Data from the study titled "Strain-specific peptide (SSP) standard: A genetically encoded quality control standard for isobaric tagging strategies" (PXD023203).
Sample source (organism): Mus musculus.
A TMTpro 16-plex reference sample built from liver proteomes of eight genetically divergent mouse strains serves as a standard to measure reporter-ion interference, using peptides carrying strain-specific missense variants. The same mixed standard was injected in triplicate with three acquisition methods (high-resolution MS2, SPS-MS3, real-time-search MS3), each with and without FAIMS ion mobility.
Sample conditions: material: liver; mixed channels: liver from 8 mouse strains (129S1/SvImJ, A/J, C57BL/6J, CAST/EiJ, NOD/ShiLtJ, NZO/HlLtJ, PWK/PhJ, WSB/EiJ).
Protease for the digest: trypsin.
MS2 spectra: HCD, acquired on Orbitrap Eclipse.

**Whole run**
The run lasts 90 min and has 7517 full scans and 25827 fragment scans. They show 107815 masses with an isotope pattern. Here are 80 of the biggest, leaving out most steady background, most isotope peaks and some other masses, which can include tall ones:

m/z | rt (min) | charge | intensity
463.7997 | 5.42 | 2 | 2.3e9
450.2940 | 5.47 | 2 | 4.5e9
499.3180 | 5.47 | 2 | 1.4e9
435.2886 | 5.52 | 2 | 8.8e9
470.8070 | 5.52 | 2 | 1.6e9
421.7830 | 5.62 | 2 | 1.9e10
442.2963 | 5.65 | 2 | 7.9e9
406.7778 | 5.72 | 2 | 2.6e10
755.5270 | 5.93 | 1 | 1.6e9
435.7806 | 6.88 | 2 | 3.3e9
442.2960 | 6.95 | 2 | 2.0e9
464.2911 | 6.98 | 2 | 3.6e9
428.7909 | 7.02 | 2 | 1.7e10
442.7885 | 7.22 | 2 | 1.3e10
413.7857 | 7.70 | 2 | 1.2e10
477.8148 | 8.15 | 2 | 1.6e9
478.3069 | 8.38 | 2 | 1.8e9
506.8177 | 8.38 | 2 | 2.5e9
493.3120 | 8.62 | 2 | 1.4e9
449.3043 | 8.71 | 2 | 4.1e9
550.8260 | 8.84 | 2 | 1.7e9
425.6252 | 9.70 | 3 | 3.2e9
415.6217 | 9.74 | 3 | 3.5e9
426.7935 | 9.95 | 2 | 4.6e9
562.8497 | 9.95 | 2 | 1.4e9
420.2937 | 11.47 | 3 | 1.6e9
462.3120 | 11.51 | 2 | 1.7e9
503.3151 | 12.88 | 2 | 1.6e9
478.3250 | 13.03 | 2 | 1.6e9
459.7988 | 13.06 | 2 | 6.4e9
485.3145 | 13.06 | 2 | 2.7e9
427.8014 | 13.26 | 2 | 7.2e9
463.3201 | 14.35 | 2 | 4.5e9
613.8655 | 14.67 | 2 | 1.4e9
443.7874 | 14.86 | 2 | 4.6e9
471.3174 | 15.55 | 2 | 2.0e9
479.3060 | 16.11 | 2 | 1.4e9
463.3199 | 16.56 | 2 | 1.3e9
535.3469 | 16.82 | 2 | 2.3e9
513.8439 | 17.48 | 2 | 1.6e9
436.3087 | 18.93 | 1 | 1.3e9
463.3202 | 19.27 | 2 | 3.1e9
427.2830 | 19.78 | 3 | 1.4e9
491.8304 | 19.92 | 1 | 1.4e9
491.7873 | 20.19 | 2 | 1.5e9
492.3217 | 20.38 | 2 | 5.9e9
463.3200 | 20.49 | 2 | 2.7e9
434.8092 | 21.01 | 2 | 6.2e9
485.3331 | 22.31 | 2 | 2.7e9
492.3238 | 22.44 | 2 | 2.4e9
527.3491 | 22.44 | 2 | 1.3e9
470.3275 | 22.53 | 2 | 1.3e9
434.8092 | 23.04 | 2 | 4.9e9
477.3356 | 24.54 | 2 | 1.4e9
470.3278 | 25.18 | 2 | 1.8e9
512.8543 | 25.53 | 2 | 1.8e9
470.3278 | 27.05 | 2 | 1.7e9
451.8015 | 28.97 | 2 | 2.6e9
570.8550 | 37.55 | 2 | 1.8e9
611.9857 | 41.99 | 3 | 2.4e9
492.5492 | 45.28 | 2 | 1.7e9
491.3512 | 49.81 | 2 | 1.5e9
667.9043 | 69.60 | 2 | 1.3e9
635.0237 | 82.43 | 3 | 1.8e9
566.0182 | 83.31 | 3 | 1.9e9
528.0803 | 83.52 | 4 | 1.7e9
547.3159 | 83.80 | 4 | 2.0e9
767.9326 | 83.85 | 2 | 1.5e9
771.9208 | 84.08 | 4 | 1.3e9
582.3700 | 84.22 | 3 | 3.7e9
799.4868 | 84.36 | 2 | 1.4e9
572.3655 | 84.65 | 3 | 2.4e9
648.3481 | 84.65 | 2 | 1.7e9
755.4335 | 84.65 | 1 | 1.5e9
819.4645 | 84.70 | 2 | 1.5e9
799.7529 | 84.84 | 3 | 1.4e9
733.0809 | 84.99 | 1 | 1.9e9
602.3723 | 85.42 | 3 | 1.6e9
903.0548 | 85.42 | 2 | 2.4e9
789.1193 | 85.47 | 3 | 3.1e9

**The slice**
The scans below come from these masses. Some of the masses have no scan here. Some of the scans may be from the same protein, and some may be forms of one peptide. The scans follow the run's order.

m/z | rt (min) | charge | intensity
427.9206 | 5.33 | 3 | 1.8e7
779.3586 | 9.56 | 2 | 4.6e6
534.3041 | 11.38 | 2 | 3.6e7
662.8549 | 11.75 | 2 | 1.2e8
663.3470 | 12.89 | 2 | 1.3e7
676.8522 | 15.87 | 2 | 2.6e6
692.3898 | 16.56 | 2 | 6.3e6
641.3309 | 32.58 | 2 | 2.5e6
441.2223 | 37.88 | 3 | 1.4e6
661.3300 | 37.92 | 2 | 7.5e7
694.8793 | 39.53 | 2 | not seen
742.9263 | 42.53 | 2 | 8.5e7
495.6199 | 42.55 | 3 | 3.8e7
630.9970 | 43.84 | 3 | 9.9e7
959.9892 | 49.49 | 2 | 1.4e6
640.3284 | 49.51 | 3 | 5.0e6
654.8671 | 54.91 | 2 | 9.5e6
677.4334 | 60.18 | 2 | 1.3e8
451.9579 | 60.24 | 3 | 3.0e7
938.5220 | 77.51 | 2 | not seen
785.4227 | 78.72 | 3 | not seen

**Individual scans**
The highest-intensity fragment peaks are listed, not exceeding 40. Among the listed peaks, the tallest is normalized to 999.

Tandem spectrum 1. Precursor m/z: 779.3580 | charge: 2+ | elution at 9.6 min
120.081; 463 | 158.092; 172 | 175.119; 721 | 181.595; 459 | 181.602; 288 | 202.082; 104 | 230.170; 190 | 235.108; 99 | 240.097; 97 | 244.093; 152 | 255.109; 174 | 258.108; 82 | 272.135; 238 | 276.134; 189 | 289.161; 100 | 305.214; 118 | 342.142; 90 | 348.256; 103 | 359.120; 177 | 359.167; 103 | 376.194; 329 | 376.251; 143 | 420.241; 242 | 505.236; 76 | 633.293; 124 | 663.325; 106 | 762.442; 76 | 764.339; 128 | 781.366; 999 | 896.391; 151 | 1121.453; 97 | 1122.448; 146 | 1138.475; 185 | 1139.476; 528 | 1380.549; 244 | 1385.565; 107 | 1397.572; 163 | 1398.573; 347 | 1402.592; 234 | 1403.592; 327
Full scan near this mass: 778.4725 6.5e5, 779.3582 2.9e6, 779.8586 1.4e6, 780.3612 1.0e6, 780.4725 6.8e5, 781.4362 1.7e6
Peak assignments: 175.119 [y(1) +R]; 289.161 [y(2) +N]; 376.194 [y(3) +S]; 505.236 [y(4) +E]; 633.293 [y(5) +Q]; 1138.475 [y(9)]; 420.241 [b(1) +(tmtpro)-D]; 663.325 [b(3) +NE]; 158.092 [y(1)-17]; 272.135 [y(2)-17]; 359.167 [y(3)-17]; 1121.453 [y(9)-17]; 359.120 [internal NED]; 120.081 [imm F]; 305.214 [tag ion]
Peptide candidates: {"(tmtpro)-DNEDFQESNR": "almost certain"}
From: Ceruloplasmin (Cp, Q61147)

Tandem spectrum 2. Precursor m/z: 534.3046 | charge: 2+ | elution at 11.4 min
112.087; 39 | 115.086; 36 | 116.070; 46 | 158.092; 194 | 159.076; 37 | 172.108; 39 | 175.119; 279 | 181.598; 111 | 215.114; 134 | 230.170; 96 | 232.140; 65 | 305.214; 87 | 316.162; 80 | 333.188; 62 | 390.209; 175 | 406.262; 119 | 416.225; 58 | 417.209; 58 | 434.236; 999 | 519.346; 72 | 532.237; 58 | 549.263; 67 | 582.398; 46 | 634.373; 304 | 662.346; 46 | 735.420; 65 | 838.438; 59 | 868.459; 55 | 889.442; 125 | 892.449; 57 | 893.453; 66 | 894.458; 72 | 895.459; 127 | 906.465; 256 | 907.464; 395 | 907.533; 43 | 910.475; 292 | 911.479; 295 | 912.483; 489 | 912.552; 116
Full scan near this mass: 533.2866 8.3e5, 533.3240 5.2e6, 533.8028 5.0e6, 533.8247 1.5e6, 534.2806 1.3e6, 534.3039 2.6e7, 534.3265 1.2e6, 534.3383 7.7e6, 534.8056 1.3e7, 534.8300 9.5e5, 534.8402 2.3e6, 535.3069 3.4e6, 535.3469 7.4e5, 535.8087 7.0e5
Peak assignments: 175.119 [y(1) +R]; 232.140 [y(2) +G]; 333.188 [y(3) +T]; 434.236 [y(4) +T]; 549.263 [y(5) +D]; 662.346 [y(6) +L]; 406.262 [b(1) +(tmtpro)-T]; 519.346 [b(2) +L]; 634.373 [b(3) +D]; 735.420 [b(4) +T]; 158.092 [y(1)-17]; 215.114 [y(2)-17]; 316.162 [y(3)-17]; 416.225 [y(4)-18]; 417.209 [y(4)-17]; 532.237 [y(5)-17]; 159.076 [internal TG]; 112.087 [imm R-17]; 305.214 [tag ion]
Peptide candidates: {"(tmtpro)-TLDTTGR": "almost certain"}
From: Carnitine O-palmitoyltransferase 1, liver isoform (Cpt1a, P97742)

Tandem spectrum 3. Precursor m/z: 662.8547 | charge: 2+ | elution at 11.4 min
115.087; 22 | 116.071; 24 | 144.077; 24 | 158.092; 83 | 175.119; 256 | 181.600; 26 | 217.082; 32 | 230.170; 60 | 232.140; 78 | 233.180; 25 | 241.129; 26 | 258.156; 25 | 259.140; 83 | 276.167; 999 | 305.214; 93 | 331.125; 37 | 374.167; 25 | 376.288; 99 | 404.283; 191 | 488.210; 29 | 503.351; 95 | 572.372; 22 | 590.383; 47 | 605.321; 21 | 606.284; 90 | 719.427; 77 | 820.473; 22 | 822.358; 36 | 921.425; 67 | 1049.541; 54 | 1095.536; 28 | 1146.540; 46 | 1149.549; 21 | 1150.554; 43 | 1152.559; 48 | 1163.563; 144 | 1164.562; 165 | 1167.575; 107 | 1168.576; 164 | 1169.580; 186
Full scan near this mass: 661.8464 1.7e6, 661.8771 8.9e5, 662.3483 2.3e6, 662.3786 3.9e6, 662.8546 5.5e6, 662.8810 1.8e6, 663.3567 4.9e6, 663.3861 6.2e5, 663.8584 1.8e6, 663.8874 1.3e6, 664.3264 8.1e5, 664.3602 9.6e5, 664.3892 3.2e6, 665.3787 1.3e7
Peak assignments: 175.119 [y(1) +R]; 276.167 [y(2) +T]; 606.284 [y(5) +TND]; 822.358 [y(7) +SE]; 921.425 [y(8) +V]; 404.283 [b(1) +(tmtpro)-V]; 503.351 [b(2) +V]; 590.383 [b(3) +S]; 719.427 [b(4) +E]; 820.473 [b(5) +T]; 1049.541 [b(7) +ND]; 158.092 [y(1)-17]; 258.156 [y(2)-18]; 259.140 [y(2)-17]; 374.167 [y(3)-17]; 488.210 [y(4)-17]; 572.372 [b(3)-18]; 376.288 [a(1)]; 217.082 [internal SE]; 331.125 [internal TND]; 305.214 [tag ion]
Peptide candidates: {"(tmtpro)-VVSETNDTR": "almost certain"}
From: Keratin, type I cytoskeletal 18 (Krt18, P05784) (or a close relative)

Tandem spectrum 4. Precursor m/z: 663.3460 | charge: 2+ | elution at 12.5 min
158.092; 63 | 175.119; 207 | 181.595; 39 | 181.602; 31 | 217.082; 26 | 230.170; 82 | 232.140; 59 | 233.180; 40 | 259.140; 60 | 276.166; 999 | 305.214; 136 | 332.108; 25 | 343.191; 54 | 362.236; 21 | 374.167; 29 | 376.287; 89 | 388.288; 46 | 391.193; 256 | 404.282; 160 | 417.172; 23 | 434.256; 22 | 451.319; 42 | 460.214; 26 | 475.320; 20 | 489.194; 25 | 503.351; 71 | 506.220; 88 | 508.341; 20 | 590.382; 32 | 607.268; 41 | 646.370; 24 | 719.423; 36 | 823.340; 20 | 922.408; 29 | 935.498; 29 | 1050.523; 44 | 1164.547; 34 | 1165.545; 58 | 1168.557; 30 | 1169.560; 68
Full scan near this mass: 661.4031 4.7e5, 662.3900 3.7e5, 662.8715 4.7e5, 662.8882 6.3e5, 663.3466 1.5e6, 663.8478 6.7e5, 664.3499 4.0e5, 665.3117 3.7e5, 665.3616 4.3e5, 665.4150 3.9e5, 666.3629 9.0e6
Compared with scan 3, this peptide measures about 0.98 Da heavier. The peaks in common include scan 3's b(1), b(2), b(3), b(4), y(1) and y(2). Moved by the same mass: that scan's b(7) to 1050.523, y(5) to 607.268, y(7) to 823.340, y(8) to 922.408.
Peak assignments: 175.119 [y(1) +R]; 276.166 [y(2) +T]; 391.193 [y(3) +D]; 506.220 [y(4) +N(deam)]; 607.268 [y(5) +T]; 823.340 [y(7) +SE]; 922.408 [y(8) +V]; 404.282 [b(1) +(tmtpro)-V]; 503.351 [b(2) +V]; 590.382 [b(3) +S]; 719.423 [b(4) +E]; 935.498 [b(6) +TN(deam)]; 1050.523 [b(7) +D]; 158.092 [y(1)-17]; 259.140 [y(2)-17]; 374.167 [y(3)-17]; 489.194 [y(4)-17]; 376.287 [a(1)]; 217.082 [internal SE]; 332.108 [internal TN(deam)D]; 305.214 [tag ion]
Peptide candidates: {"(tmtpro)-VVSETN(deam)DTR": "almost certain"}
From: Keratin, type I cytoskeletal 18 (Krt18, P05784) (or a close relative)

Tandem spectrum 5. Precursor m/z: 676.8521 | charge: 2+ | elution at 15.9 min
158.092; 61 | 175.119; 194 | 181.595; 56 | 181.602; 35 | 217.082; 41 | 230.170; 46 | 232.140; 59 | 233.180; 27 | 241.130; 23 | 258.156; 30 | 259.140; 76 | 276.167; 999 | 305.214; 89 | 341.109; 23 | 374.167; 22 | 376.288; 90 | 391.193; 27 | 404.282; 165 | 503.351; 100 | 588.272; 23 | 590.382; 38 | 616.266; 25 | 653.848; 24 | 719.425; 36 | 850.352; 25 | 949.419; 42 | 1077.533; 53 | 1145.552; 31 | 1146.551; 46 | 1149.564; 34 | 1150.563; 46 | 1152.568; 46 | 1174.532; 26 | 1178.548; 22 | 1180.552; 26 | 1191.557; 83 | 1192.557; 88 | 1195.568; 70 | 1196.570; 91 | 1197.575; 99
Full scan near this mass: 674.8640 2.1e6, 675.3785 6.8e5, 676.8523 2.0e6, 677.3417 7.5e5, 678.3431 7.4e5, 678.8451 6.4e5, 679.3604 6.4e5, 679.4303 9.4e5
Against scan 3, the neutral mass is about 27.99 Da heavier. The peaks in common include that scan's b(1), b(2), b(3), b(4), y(1) and y(2). Shifted by that mass: that scan's b(7) to 1077.533, y(7) to 850.352, y(8) to 949.419.
Peak assignments: 175.119 [y(1) +R]; 276.167 [y(2) +T]; 391.193 [y(3) +D]; 850.352 [y(7)]; 949.419 [y(8) +V]; 404.282 [b(1) +(tmtpro)-V]; 503.351 [b(2) +V]; 590.382 [b(3) +S]; 719.425 [b(4) +E]; 1077.533 [b(7) +T(fo)ND]; 158.092 [y(1)-17]; 258.156 [y(2)-18]; 259.140 [y(2)-17]; 374.167 [y(3)-17]; 616.266 [y(5)-18]; 376.288 [a(1)]; 217.082 [internal SE]; 305.214 [tag ion]
Peptide candidates: {"(tmtpro)-VVSET(fo)NDTR": "highly likely"}
From: Keratin, type I cytoskeletal 18 (Krt18, P05784) (or a close relative)

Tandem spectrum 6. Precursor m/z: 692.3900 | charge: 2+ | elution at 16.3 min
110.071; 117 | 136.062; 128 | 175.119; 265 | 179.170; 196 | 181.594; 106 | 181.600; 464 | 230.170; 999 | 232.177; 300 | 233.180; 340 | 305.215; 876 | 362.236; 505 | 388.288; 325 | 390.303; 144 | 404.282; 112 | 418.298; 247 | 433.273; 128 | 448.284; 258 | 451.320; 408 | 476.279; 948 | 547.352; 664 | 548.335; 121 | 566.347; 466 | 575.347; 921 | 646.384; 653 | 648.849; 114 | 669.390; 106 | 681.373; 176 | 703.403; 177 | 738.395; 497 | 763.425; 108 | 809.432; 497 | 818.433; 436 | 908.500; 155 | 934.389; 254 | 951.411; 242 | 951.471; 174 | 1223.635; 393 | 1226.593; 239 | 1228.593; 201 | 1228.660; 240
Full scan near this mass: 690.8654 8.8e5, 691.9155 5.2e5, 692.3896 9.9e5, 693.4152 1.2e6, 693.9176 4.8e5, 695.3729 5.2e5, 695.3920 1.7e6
Peak assignments: 451.320 [y(1) +K(tmtpro)]; 566.347 [y(2) +S(fo)]; 681.373 [y(3) +D]; 738.395 [y(4) +G]; 809.432 [y(5) +A]; 908.500 [y(6) +V]; 362.236 [b(1) +(tmtpro)-G]; 476.279 [b(2) +N]; 575.347 [b(3) +V]; 646.384 [b(4) +A]; 703.403 [b(5) +G]; 818.433 [b(6) +D]; 548.335 [y(2)-18]; 448.284 [a(2)]; 547.352 [a(3)]; 305.215 [tag ion]
Peptide candidates: {"(tmtpro)-GNVAGDS(fo)K(tmtpro)": "highly likely"}
From: Elongation factor 1-alpha 1 (Eef1a1, P10126)

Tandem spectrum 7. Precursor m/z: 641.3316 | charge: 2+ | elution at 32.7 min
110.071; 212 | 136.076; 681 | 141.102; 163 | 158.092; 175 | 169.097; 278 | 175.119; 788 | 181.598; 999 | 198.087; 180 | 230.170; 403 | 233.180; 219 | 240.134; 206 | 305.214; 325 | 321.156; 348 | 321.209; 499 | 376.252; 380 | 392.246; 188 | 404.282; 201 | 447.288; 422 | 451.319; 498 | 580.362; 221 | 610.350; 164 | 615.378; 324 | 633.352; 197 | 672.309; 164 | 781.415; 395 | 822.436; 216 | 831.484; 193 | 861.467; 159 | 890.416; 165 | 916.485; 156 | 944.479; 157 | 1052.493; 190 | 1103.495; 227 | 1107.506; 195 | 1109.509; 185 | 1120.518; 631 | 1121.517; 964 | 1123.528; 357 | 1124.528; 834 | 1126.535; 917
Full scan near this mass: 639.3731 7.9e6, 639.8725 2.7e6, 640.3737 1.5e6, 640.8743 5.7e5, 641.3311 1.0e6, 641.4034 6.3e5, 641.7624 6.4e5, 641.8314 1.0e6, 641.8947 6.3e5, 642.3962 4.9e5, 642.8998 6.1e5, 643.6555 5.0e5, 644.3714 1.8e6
Peak assignments: 175.119 [y(1) +R]; 672.309 [y(6)]; 890.416 [y(8) +AF]; 392.246 [b(1) +(tmtpro)-S]; 610.350 [b(3) +AF]; 781.415 [b(6) +GGG]; 944.479 [b(7) +Y]; 158.092 [y(1)-17]; 321.156 [y(2)-17]; 916.485 [a(7)]; 136.076 [imm Y]; 305.214 [tag ion]
Peptide candidates: {"(tmtpro)-SAFGGGYYR": "almost certain"}
From: Mitochondrial import inner membrane translocase subunit TIM14 (Dnajc19, Q9CQV7)

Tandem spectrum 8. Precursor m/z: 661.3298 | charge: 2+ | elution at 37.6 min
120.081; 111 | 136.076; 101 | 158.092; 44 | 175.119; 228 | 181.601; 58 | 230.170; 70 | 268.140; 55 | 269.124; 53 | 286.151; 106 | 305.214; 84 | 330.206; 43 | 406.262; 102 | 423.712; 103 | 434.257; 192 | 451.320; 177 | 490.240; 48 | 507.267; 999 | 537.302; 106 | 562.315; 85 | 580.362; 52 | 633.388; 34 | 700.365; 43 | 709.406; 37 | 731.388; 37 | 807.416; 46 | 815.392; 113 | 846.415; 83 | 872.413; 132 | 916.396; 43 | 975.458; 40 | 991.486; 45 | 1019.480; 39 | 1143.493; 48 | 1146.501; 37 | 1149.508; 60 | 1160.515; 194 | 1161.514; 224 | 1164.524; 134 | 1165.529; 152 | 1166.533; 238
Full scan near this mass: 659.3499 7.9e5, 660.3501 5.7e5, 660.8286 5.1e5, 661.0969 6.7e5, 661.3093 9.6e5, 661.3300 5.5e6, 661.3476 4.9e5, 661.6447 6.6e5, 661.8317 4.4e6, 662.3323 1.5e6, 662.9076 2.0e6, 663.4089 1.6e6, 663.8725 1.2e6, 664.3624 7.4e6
Peak assignments: 175.119 [y(1) +R]; 507.267 [y(4) +GFQ]; 916.396 [y(7) +MYD]; 406.262 [b(1) +(tmtpro)-T]; 537.302 [b(2) +M]; 700.365 [b(3) +Y]; 815.392 [b(4) +D]; 872.413 [b(5) +G]; 1019.480 [b(6) +F]; 158.092 [y(1)-17]; 286.151 [y(2)-17]; 490.240 [y(4)-17]; 991.486 [a(6)]; 120.081 [imm F]; 136.076 [imm Y]; 305.214 [tag ion]
Peptide candidates: {"(tmtpro)-TMYDGFQR": "almost certain"}
From: Long-chain-fatty-acid--CoA ligase 1 (Acsl1, P41216)

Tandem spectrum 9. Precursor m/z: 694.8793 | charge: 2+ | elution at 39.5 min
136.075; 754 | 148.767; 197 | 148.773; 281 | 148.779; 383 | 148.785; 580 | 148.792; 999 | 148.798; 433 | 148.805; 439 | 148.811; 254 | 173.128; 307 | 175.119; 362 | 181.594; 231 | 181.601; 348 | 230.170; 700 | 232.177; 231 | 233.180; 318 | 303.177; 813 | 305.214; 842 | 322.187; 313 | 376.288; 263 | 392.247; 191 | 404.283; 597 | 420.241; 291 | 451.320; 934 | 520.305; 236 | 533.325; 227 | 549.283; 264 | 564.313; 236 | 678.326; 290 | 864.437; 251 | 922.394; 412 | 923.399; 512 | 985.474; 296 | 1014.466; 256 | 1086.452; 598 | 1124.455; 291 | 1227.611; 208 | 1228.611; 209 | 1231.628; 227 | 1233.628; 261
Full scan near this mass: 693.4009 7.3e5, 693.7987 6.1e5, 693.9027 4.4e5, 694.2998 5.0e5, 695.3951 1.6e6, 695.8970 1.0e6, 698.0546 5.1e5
Peak assignments: 451.320 [y(1) +K(tmtpro)]; 985.474 [y(6)]; 404.283 [b(1) +(tmtpro)-V]; 564.313 [b(2) +C(cam)]; 376.288 [a(1)]; 305.214 [tag ion]
Peptide candidates: {"(tmtpro)-VC(cam)AS(fo)GMK(tmtpro)": "less likely"}
From: Acetyl-CoA acetyltransferase, mitochondrial (Acat1, Q8QZT1), if the peptide is right

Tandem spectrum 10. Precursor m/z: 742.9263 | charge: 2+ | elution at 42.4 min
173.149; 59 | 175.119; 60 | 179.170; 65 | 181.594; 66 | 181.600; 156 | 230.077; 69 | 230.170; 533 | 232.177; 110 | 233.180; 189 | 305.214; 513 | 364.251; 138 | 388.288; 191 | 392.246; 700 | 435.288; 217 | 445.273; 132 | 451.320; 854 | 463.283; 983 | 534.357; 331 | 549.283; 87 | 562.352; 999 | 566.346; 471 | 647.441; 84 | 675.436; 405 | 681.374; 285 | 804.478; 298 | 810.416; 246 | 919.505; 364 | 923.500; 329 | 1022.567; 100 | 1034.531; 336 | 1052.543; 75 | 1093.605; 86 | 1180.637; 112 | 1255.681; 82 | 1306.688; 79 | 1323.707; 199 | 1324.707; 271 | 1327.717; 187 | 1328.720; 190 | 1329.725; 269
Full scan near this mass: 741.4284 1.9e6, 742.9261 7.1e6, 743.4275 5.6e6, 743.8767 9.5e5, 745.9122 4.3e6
Peak assignments: 451.320 [y(1) +K(tmtpro)]; 566.346 [y(2) +D]; 681.374 [y(3) +D]; 810.416 [y(4) +E]; 923.500 [y(5) +L]; 1022.567 [y(6) +V]; 1093.605 [y(7) +A]; 392.246 [b(1) +(tmtpro)-S]; 463.283 [b(2) +A]; 562.352 [b(3) +V]; 675.436 [b(4) +L]; 804.478 [b(5) +E]; 919.505 [b(6) +D]; 1034.531 [b(7) +D]; 445.273 [b(2)-18]; 364.251 [a(1)]; 435.288 [a(2)]; 534.357 [a(3)]; 647.441 [a(4)]; 305.214 [tag ion]
Peptide candidates: {"(tmtpro)-SAVLEDDK(tmtpro)": "almost certain"}
From: Long-chain-fatty-acid--CoA ligase 1 (Acsl1, P41216)

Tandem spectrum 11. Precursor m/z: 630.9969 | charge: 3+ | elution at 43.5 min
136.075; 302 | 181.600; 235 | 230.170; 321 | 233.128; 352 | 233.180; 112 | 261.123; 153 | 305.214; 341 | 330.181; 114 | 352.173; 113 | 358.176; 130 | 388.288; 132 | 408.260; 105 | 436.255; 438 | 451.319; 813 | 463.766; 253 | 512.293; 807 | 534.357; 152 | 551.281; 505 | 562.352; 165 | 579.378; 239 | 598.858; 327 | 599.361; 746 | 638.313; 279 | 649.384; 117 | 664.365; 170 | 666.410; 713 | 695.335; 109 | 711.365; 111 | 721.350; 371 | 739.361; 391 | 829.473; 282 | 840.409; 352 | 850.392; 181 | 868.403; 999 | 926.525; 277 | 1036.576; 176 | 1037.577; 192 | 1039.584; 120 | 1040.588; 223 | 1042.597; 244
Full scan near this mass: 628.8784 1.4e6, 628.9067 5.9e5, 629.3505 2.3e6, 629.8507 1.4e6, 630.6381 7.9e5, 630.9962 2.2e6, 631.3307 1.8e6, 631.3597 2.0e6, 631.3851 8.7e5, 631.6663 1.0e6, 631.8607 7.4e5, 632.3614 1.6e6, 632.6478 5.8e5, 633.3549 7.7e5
Peak assignments: 451.319 [y(1) +K(tmtpro)]; 579.378 [y(2) +Q]; 666.410 [y(3) +S]; 829.473 [y(4) +Y]; 926.525 [y(5) +P]; 463.766 [y(5)^2+]; 512.293 [y(6)^2+ +P]; 436.255 [b(1) +(tmtpro)-M]; 551.281 [b(2) +D]; 638.313 [b(3) +S]; 739.361 [b(4) +T]; 868.403 [b(5) +E]; 562.352 [y(2)-17]; 649.384 [y(3)-17]; 721.350 [b(4)-18]; 850.392 [b(5)-18]; 408.260 [a(1)]; 711.365 [a(4)]; 840.409 [a(5)]; 233.128 [internal PY-28]; 261.123 [internal PY]; 358.176 [internal PPY]; 136.075 [imm Y]; 305.214 [tag ion]
Peptide candidates: {"(tmtpro)-MDSTEPPYSQK(tmtpro)": "almost certain"}
From: Elongation factor 1-alpha 1 (Eef1a1, P10126)

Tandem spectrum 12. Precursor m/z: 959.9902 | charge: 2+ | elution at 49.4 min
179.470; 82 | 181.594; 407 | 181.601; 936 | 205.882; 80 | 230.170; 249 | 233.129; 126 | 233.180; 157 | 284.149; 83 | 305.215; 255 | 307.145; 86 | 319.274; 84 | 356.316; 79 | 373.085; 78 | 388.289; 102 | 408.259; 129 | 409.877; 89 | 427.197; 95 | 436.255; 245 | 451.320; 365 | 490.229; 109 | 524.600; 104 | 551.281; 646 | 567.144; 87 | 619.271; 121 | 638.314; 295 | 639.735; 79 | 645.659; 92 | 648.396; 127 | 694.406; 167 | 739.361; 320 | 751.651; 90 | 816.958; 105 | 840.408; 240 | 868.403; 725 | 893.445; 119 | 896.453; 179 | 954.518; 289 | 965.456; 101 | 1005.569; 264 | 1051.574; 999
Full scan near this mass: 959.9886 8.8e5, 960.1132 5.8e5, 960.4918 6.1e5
Relative to scan 11, the neutral mass is about 28.00 Da heavier. Shared peaks include scan 11's b(1), b(2), b(3), b(4), b(5) and y(1). Moved by the same mass: scan 11's y(3) to 694.406, y(5) to 954.518.
Peak assignments: 451.320 [y(1) +K(tmtpro)]; 694.406 [y(3) +S(fo)Q]; 954.518 [y(5) +PY]; 1051.574 [y(6) +P]; 436.255 [b(1) +(tmtpro)-M]; 551.281 [b(2) +D]; 638.314 [b(3) +S]; 739.361 [b(4) +T]; 868.403 [b(5) +E]; 965.456 [b(6) +P]; 408.259 [a(1)]; 840.408 [a(5)]; 305.215 [tag ion]
Peptide candidates: {"(tmtpro)-MDSTEPPYS(fo)QK(tmtpro)": "highly likely"}
From: Elongation factor 1-alpha 1 (Eef1a1, P10126)

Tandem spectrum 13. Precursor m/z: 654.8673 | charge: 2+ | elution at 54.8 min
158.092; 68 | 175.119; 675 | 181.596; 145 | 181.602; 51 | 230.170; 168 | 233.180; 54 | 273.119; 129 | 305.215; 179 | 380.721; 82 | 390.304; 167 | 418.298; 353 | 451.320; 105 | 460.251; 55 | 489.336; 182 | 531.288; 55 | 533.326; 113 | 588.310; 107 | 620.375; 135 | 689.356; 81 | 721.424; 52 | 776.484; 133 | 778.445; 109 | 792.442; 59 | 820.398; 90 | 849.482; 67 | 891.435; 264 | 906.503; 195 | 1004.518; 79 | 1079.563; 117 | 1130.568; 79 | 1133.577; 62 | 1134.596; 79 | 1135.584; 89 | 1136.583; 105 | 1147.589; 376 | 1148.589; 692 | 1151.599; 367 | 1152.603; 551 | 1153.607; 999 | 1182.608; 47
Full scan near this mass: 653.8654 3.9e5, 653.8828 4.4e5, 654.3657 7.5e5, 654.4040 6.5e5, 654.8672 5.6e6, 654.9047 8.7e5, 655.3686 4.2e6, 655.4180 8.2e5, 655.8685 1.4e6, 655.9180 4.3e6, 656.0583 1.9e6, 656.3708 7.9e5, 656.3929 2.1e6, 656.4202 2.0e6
Peak assignments: 175.119 [y(1) +R]; 460.251 [y(4) +GID]; 531.288 [y(5) +A]; 588.310 [y(6) +G]; 689.356 [y(7) +T]; 820.398 [y(8) +M]; 891.435 [y(9) +A]; 418.298 [b(1) +(tmtpro)-L]; 489.336 [b(2) +A]; 620.375 [b(3) +M]; 721.424 [b(4) +T]; 778.445 [b(5) +G]; 849.482 [b(6) +A]; 906.503 [b(7) +G]; 158.092 [y(1)-17]; 273.119 [y(2)-17]; 390.304 [a(1)]; 305.215 [tag ion]
Peptide candidates: {"(tmtpro)-LAMTGAGIDR": "almost certain"}
From: Carnitine O-palmitoyltransferase 1, liver isoform (Cpt1a, P97742) (or a close relative)

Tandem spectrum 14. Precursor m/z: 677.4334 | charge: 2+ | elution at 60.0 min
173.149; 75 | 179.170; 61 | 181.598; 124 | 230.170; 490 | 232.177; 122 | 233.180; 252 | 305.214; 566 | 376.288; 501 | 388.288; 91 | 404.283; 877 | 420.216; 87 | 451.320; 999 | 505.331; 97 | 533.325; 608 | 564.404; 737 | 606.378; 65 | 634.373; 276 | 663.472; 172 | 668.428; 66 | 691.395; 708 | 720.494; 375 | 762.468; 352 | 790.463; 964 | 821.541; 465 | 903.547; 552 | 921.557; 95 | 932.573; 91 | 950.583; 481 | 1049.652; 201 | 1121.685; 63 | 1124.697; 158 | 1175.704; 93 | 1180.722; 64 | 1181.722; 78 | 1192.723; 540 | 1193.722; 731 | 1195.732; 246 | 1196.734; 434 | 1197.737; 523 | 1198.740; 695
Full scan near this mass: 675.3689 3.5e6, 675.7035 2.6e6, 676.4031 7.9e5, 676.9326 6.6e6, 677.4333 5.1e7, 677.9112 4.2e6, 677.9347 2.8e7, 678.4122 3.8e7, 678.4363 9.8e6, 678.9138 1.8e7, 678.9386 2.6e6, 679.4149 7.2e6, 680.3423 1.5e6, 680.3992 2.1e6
Peak assignments: 451.320 [y(1) +K(tmtpro)]; 564.404 [y(2) +L]; 663.472 [y(3) +V]; 720.494 [y(4) +G]; 821.541 [y(5) +T]; 950.583 [y(6) +E]; 404.283 [b(1) +(tmtpro)-V]; 533.325 [b(2) +E]; 634.373 [b(3) +T]; 691.395 [b(4) +G]; 790.463 [b(5) +V]; 903.547 [b(6) +L]; 932.573 [y(6)-18]; 376.288 [a(1)]; 505.331 [a(2)]; 606.378 [a(3)]; 762.468 [a(5)]; 668.428 [parent-18^2+]; 305.214 [tag ion]
Peptide candidates: {"(tmtpro)-VETGVLK(tmtpro)": "almost certain"}
From: Elongation factor 1-alpha 1 (Eef1a1, P10126)

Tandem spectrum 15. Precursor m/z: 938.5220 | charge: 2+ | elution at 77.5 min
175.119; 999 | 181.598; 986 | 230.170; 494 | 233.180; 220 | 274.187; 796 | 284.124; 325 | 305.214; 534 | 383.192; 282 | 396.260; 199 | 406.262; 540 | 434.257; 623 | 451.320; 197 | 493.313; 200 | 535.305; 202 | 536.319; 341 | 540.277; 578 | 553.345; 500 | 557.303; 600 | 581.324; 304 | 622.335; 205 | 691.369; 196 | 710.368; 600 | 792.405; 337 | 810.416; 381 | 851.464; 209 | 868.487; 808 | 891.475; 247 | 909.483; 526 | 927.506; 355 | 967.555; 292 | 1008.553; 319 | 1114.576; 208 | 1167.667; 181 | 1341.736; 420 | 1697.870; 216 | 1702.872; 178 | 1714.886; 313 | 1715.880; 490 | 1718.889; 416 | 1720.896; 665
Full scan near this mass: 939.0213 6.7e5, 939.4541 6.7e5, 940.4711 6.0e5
Peak assignments: 175.119 [y(1) +R]; 274.187 [y(2) +V]; 557.303 [y(5) +PGE]; 868.487 [y(8) +PTL]; 967.555 [y(9) +V]; 1167.667 [y(11) +TV]; 1341.736 [y(13) +SS]; 406.262 [b(1) +(tmtpro)-T]; 535.305 [b(2) +E]; 622.335 [b(3) +S]; 810.416 [b(5) +ST]; 909.483 [b(6) +V]; 1008.553 [b(7) +V]; 540.277 [y(5)-17]; 851.464 [y(8)-17]; 792.405 [b(5)-18]; 891.475 [b(6)-18]; 284.124 [internal PGE]; 383.192 [internal PGEV]; 305.214 [tag ion]
Peptide candidates: {"(tmtpro)-TESSTVVPTLPGEVR": "almost certain"}
From: Ceruloplasmin (Cp, Q61147)

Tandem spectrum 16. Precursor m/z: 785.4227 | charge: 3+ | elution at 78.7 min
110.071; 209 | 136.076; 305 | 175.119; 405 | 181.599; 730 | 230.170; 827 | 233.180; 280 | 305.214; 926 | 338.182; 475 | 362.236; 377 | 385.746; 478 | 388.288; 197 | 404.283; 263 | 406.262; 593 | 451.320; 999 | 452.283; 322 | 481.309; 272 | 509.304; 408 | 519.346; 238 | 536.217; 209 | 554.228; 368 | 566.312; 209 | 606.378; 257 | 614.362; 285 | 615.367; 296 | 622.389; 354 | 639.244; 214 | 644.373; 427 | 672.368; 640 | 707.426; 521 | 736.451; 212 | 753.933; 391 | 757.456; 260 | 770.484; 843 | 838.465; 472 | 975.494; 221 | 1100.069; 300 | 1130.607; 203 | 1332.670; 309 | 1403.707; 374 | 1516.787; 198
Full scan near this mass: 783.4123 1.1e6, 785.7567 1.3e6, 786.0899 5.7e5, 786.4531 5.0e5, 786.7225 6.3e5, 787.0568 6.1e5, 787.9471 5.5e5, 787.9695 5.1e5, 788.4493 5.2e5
Peak assignments: 451.320 [y(1) +K(tmtpro)]; 770.484 [y(3) +YR]; 385.746 [y(3)^2+]; 1130.607 [y(7)]; 1332.670 [y(9) +SD]; 1403.707 [y(10) +A]; 1516.787 [y(11) +I]; 406.262 [b(1) +(tmtpro)-T]; 519.346 [b(2) +L]; 606.378 [b(3) +S]; 707.426 [b(4) +T]; 838.465 [b(5) +M]; 136.076 [imm Y]; 305.214 [tag ion]
Peptide candidates: {"(tmtpro)-TLSTMIASDTSGDYRK(tmtpro)": "almost certain"}
From: Annexin A7 (Anxa7, Q07076)

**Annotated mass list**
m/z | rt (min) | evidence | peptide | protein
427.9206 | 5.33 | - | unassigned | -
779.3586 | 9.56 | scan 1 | (tmtpro)-DNEDFQESNR | Cp
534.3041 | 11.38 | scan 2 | (tmtpro)-TLDTTGR | Cpt1a
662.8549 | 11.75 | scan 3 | (tmtpro)-VVSETNDTR | Krt18 (or a close relative)
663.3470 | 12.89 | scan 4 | (tmtpro)-VVSETN(deam)DTR | Krt18 (or a close relative)
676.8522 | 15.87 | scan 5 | (tmtpro)-VVSET(fo)NDTR | Krt18 (or a close relative)
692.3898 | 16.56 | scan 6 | (tmtpro)-GNVAGDS(fo)K(tmtpro) | Eef1a1
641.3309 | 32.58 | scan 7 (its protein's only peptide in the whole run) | (tmtpro)-SAFGGGYYR | Dnajc19 (rests on one peptide)
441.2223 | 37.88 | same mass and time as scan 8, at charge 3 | (tmtpro)-TMYDGFQR | Acsl1
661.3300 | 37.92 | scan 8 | (tmtpro)-TMYDGFQR | Acsl1
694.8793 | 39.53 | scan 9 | (tmtpro)-VC(cam)AS(fo)GMK(tmtpro) (only a guess) | Acat1, if the peptide is right
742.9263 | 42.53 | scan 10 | (tmtpro)-SAVLEDDK(tmtpro) | Acsl1
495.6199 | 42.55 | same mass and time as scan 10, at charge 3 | (tmtpro)-SAVLEDDK(tmtpro) | Acsl1
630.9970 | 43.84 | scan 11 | (tmtpro)-MDSTEPPYSQK(tmtpro) | Eef1a1
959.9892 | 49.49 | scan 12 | (tmtpro)-MDSTEPPYS(fo)QK(tmtpro) | Eef1a1
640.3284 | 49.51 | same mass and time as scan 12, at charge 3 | (tmtpro)-MDSTEPPYS(fo)QK(tmtpro) | Eef1a1
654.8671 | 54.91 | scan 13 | (tmtpro)-LAMTGAGIDR | Cpt1a (or a close relative)
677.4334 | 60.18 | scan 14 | (tmtpro)-VETGVLK(tmtpro) | Eef1a1
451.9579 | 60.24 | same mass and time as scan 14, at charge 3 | (tmtpro)-VETGVLK(tmtpro) | Eef1a1
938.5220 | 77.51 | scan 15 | (tmtpro)-TESSTVVPTLPGEVR | Cp
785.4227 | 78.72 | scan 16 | (tmtpro)-TLSTMIASDTSGDYRK(tmtpro) | Anxa7

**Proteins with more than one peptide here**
- Scans 1 and 15: 2 peptides of Ceruloplasmin (Cp, Q61147). These scans cover residues 248-257 and 836-850 of its 1061 residues.
- Scans 2 and 13: 2 peptides of Carnitine O-palmitoyltransferase 1, liver isoform (Cpt1a, P97742). These scans cover residues 90-96 and 646-655 of its 773 residues. 1 of the peptides could also come from a close relative.
- Scans 6, 11, 12 and 14: 3 peptides of Elongation factor 1-alpha 1 (Eef1a1, P10126). These scans cover residues 155-165, 267-273 and 323-330 of its 462 residues.
- Scans 8 and 10: 2 peptides of Long-chain-fatty-acid--CoA ligase 1 (Acsl1, P41216). These scans cover residues 74-81 and 92-99 of its 699 residues.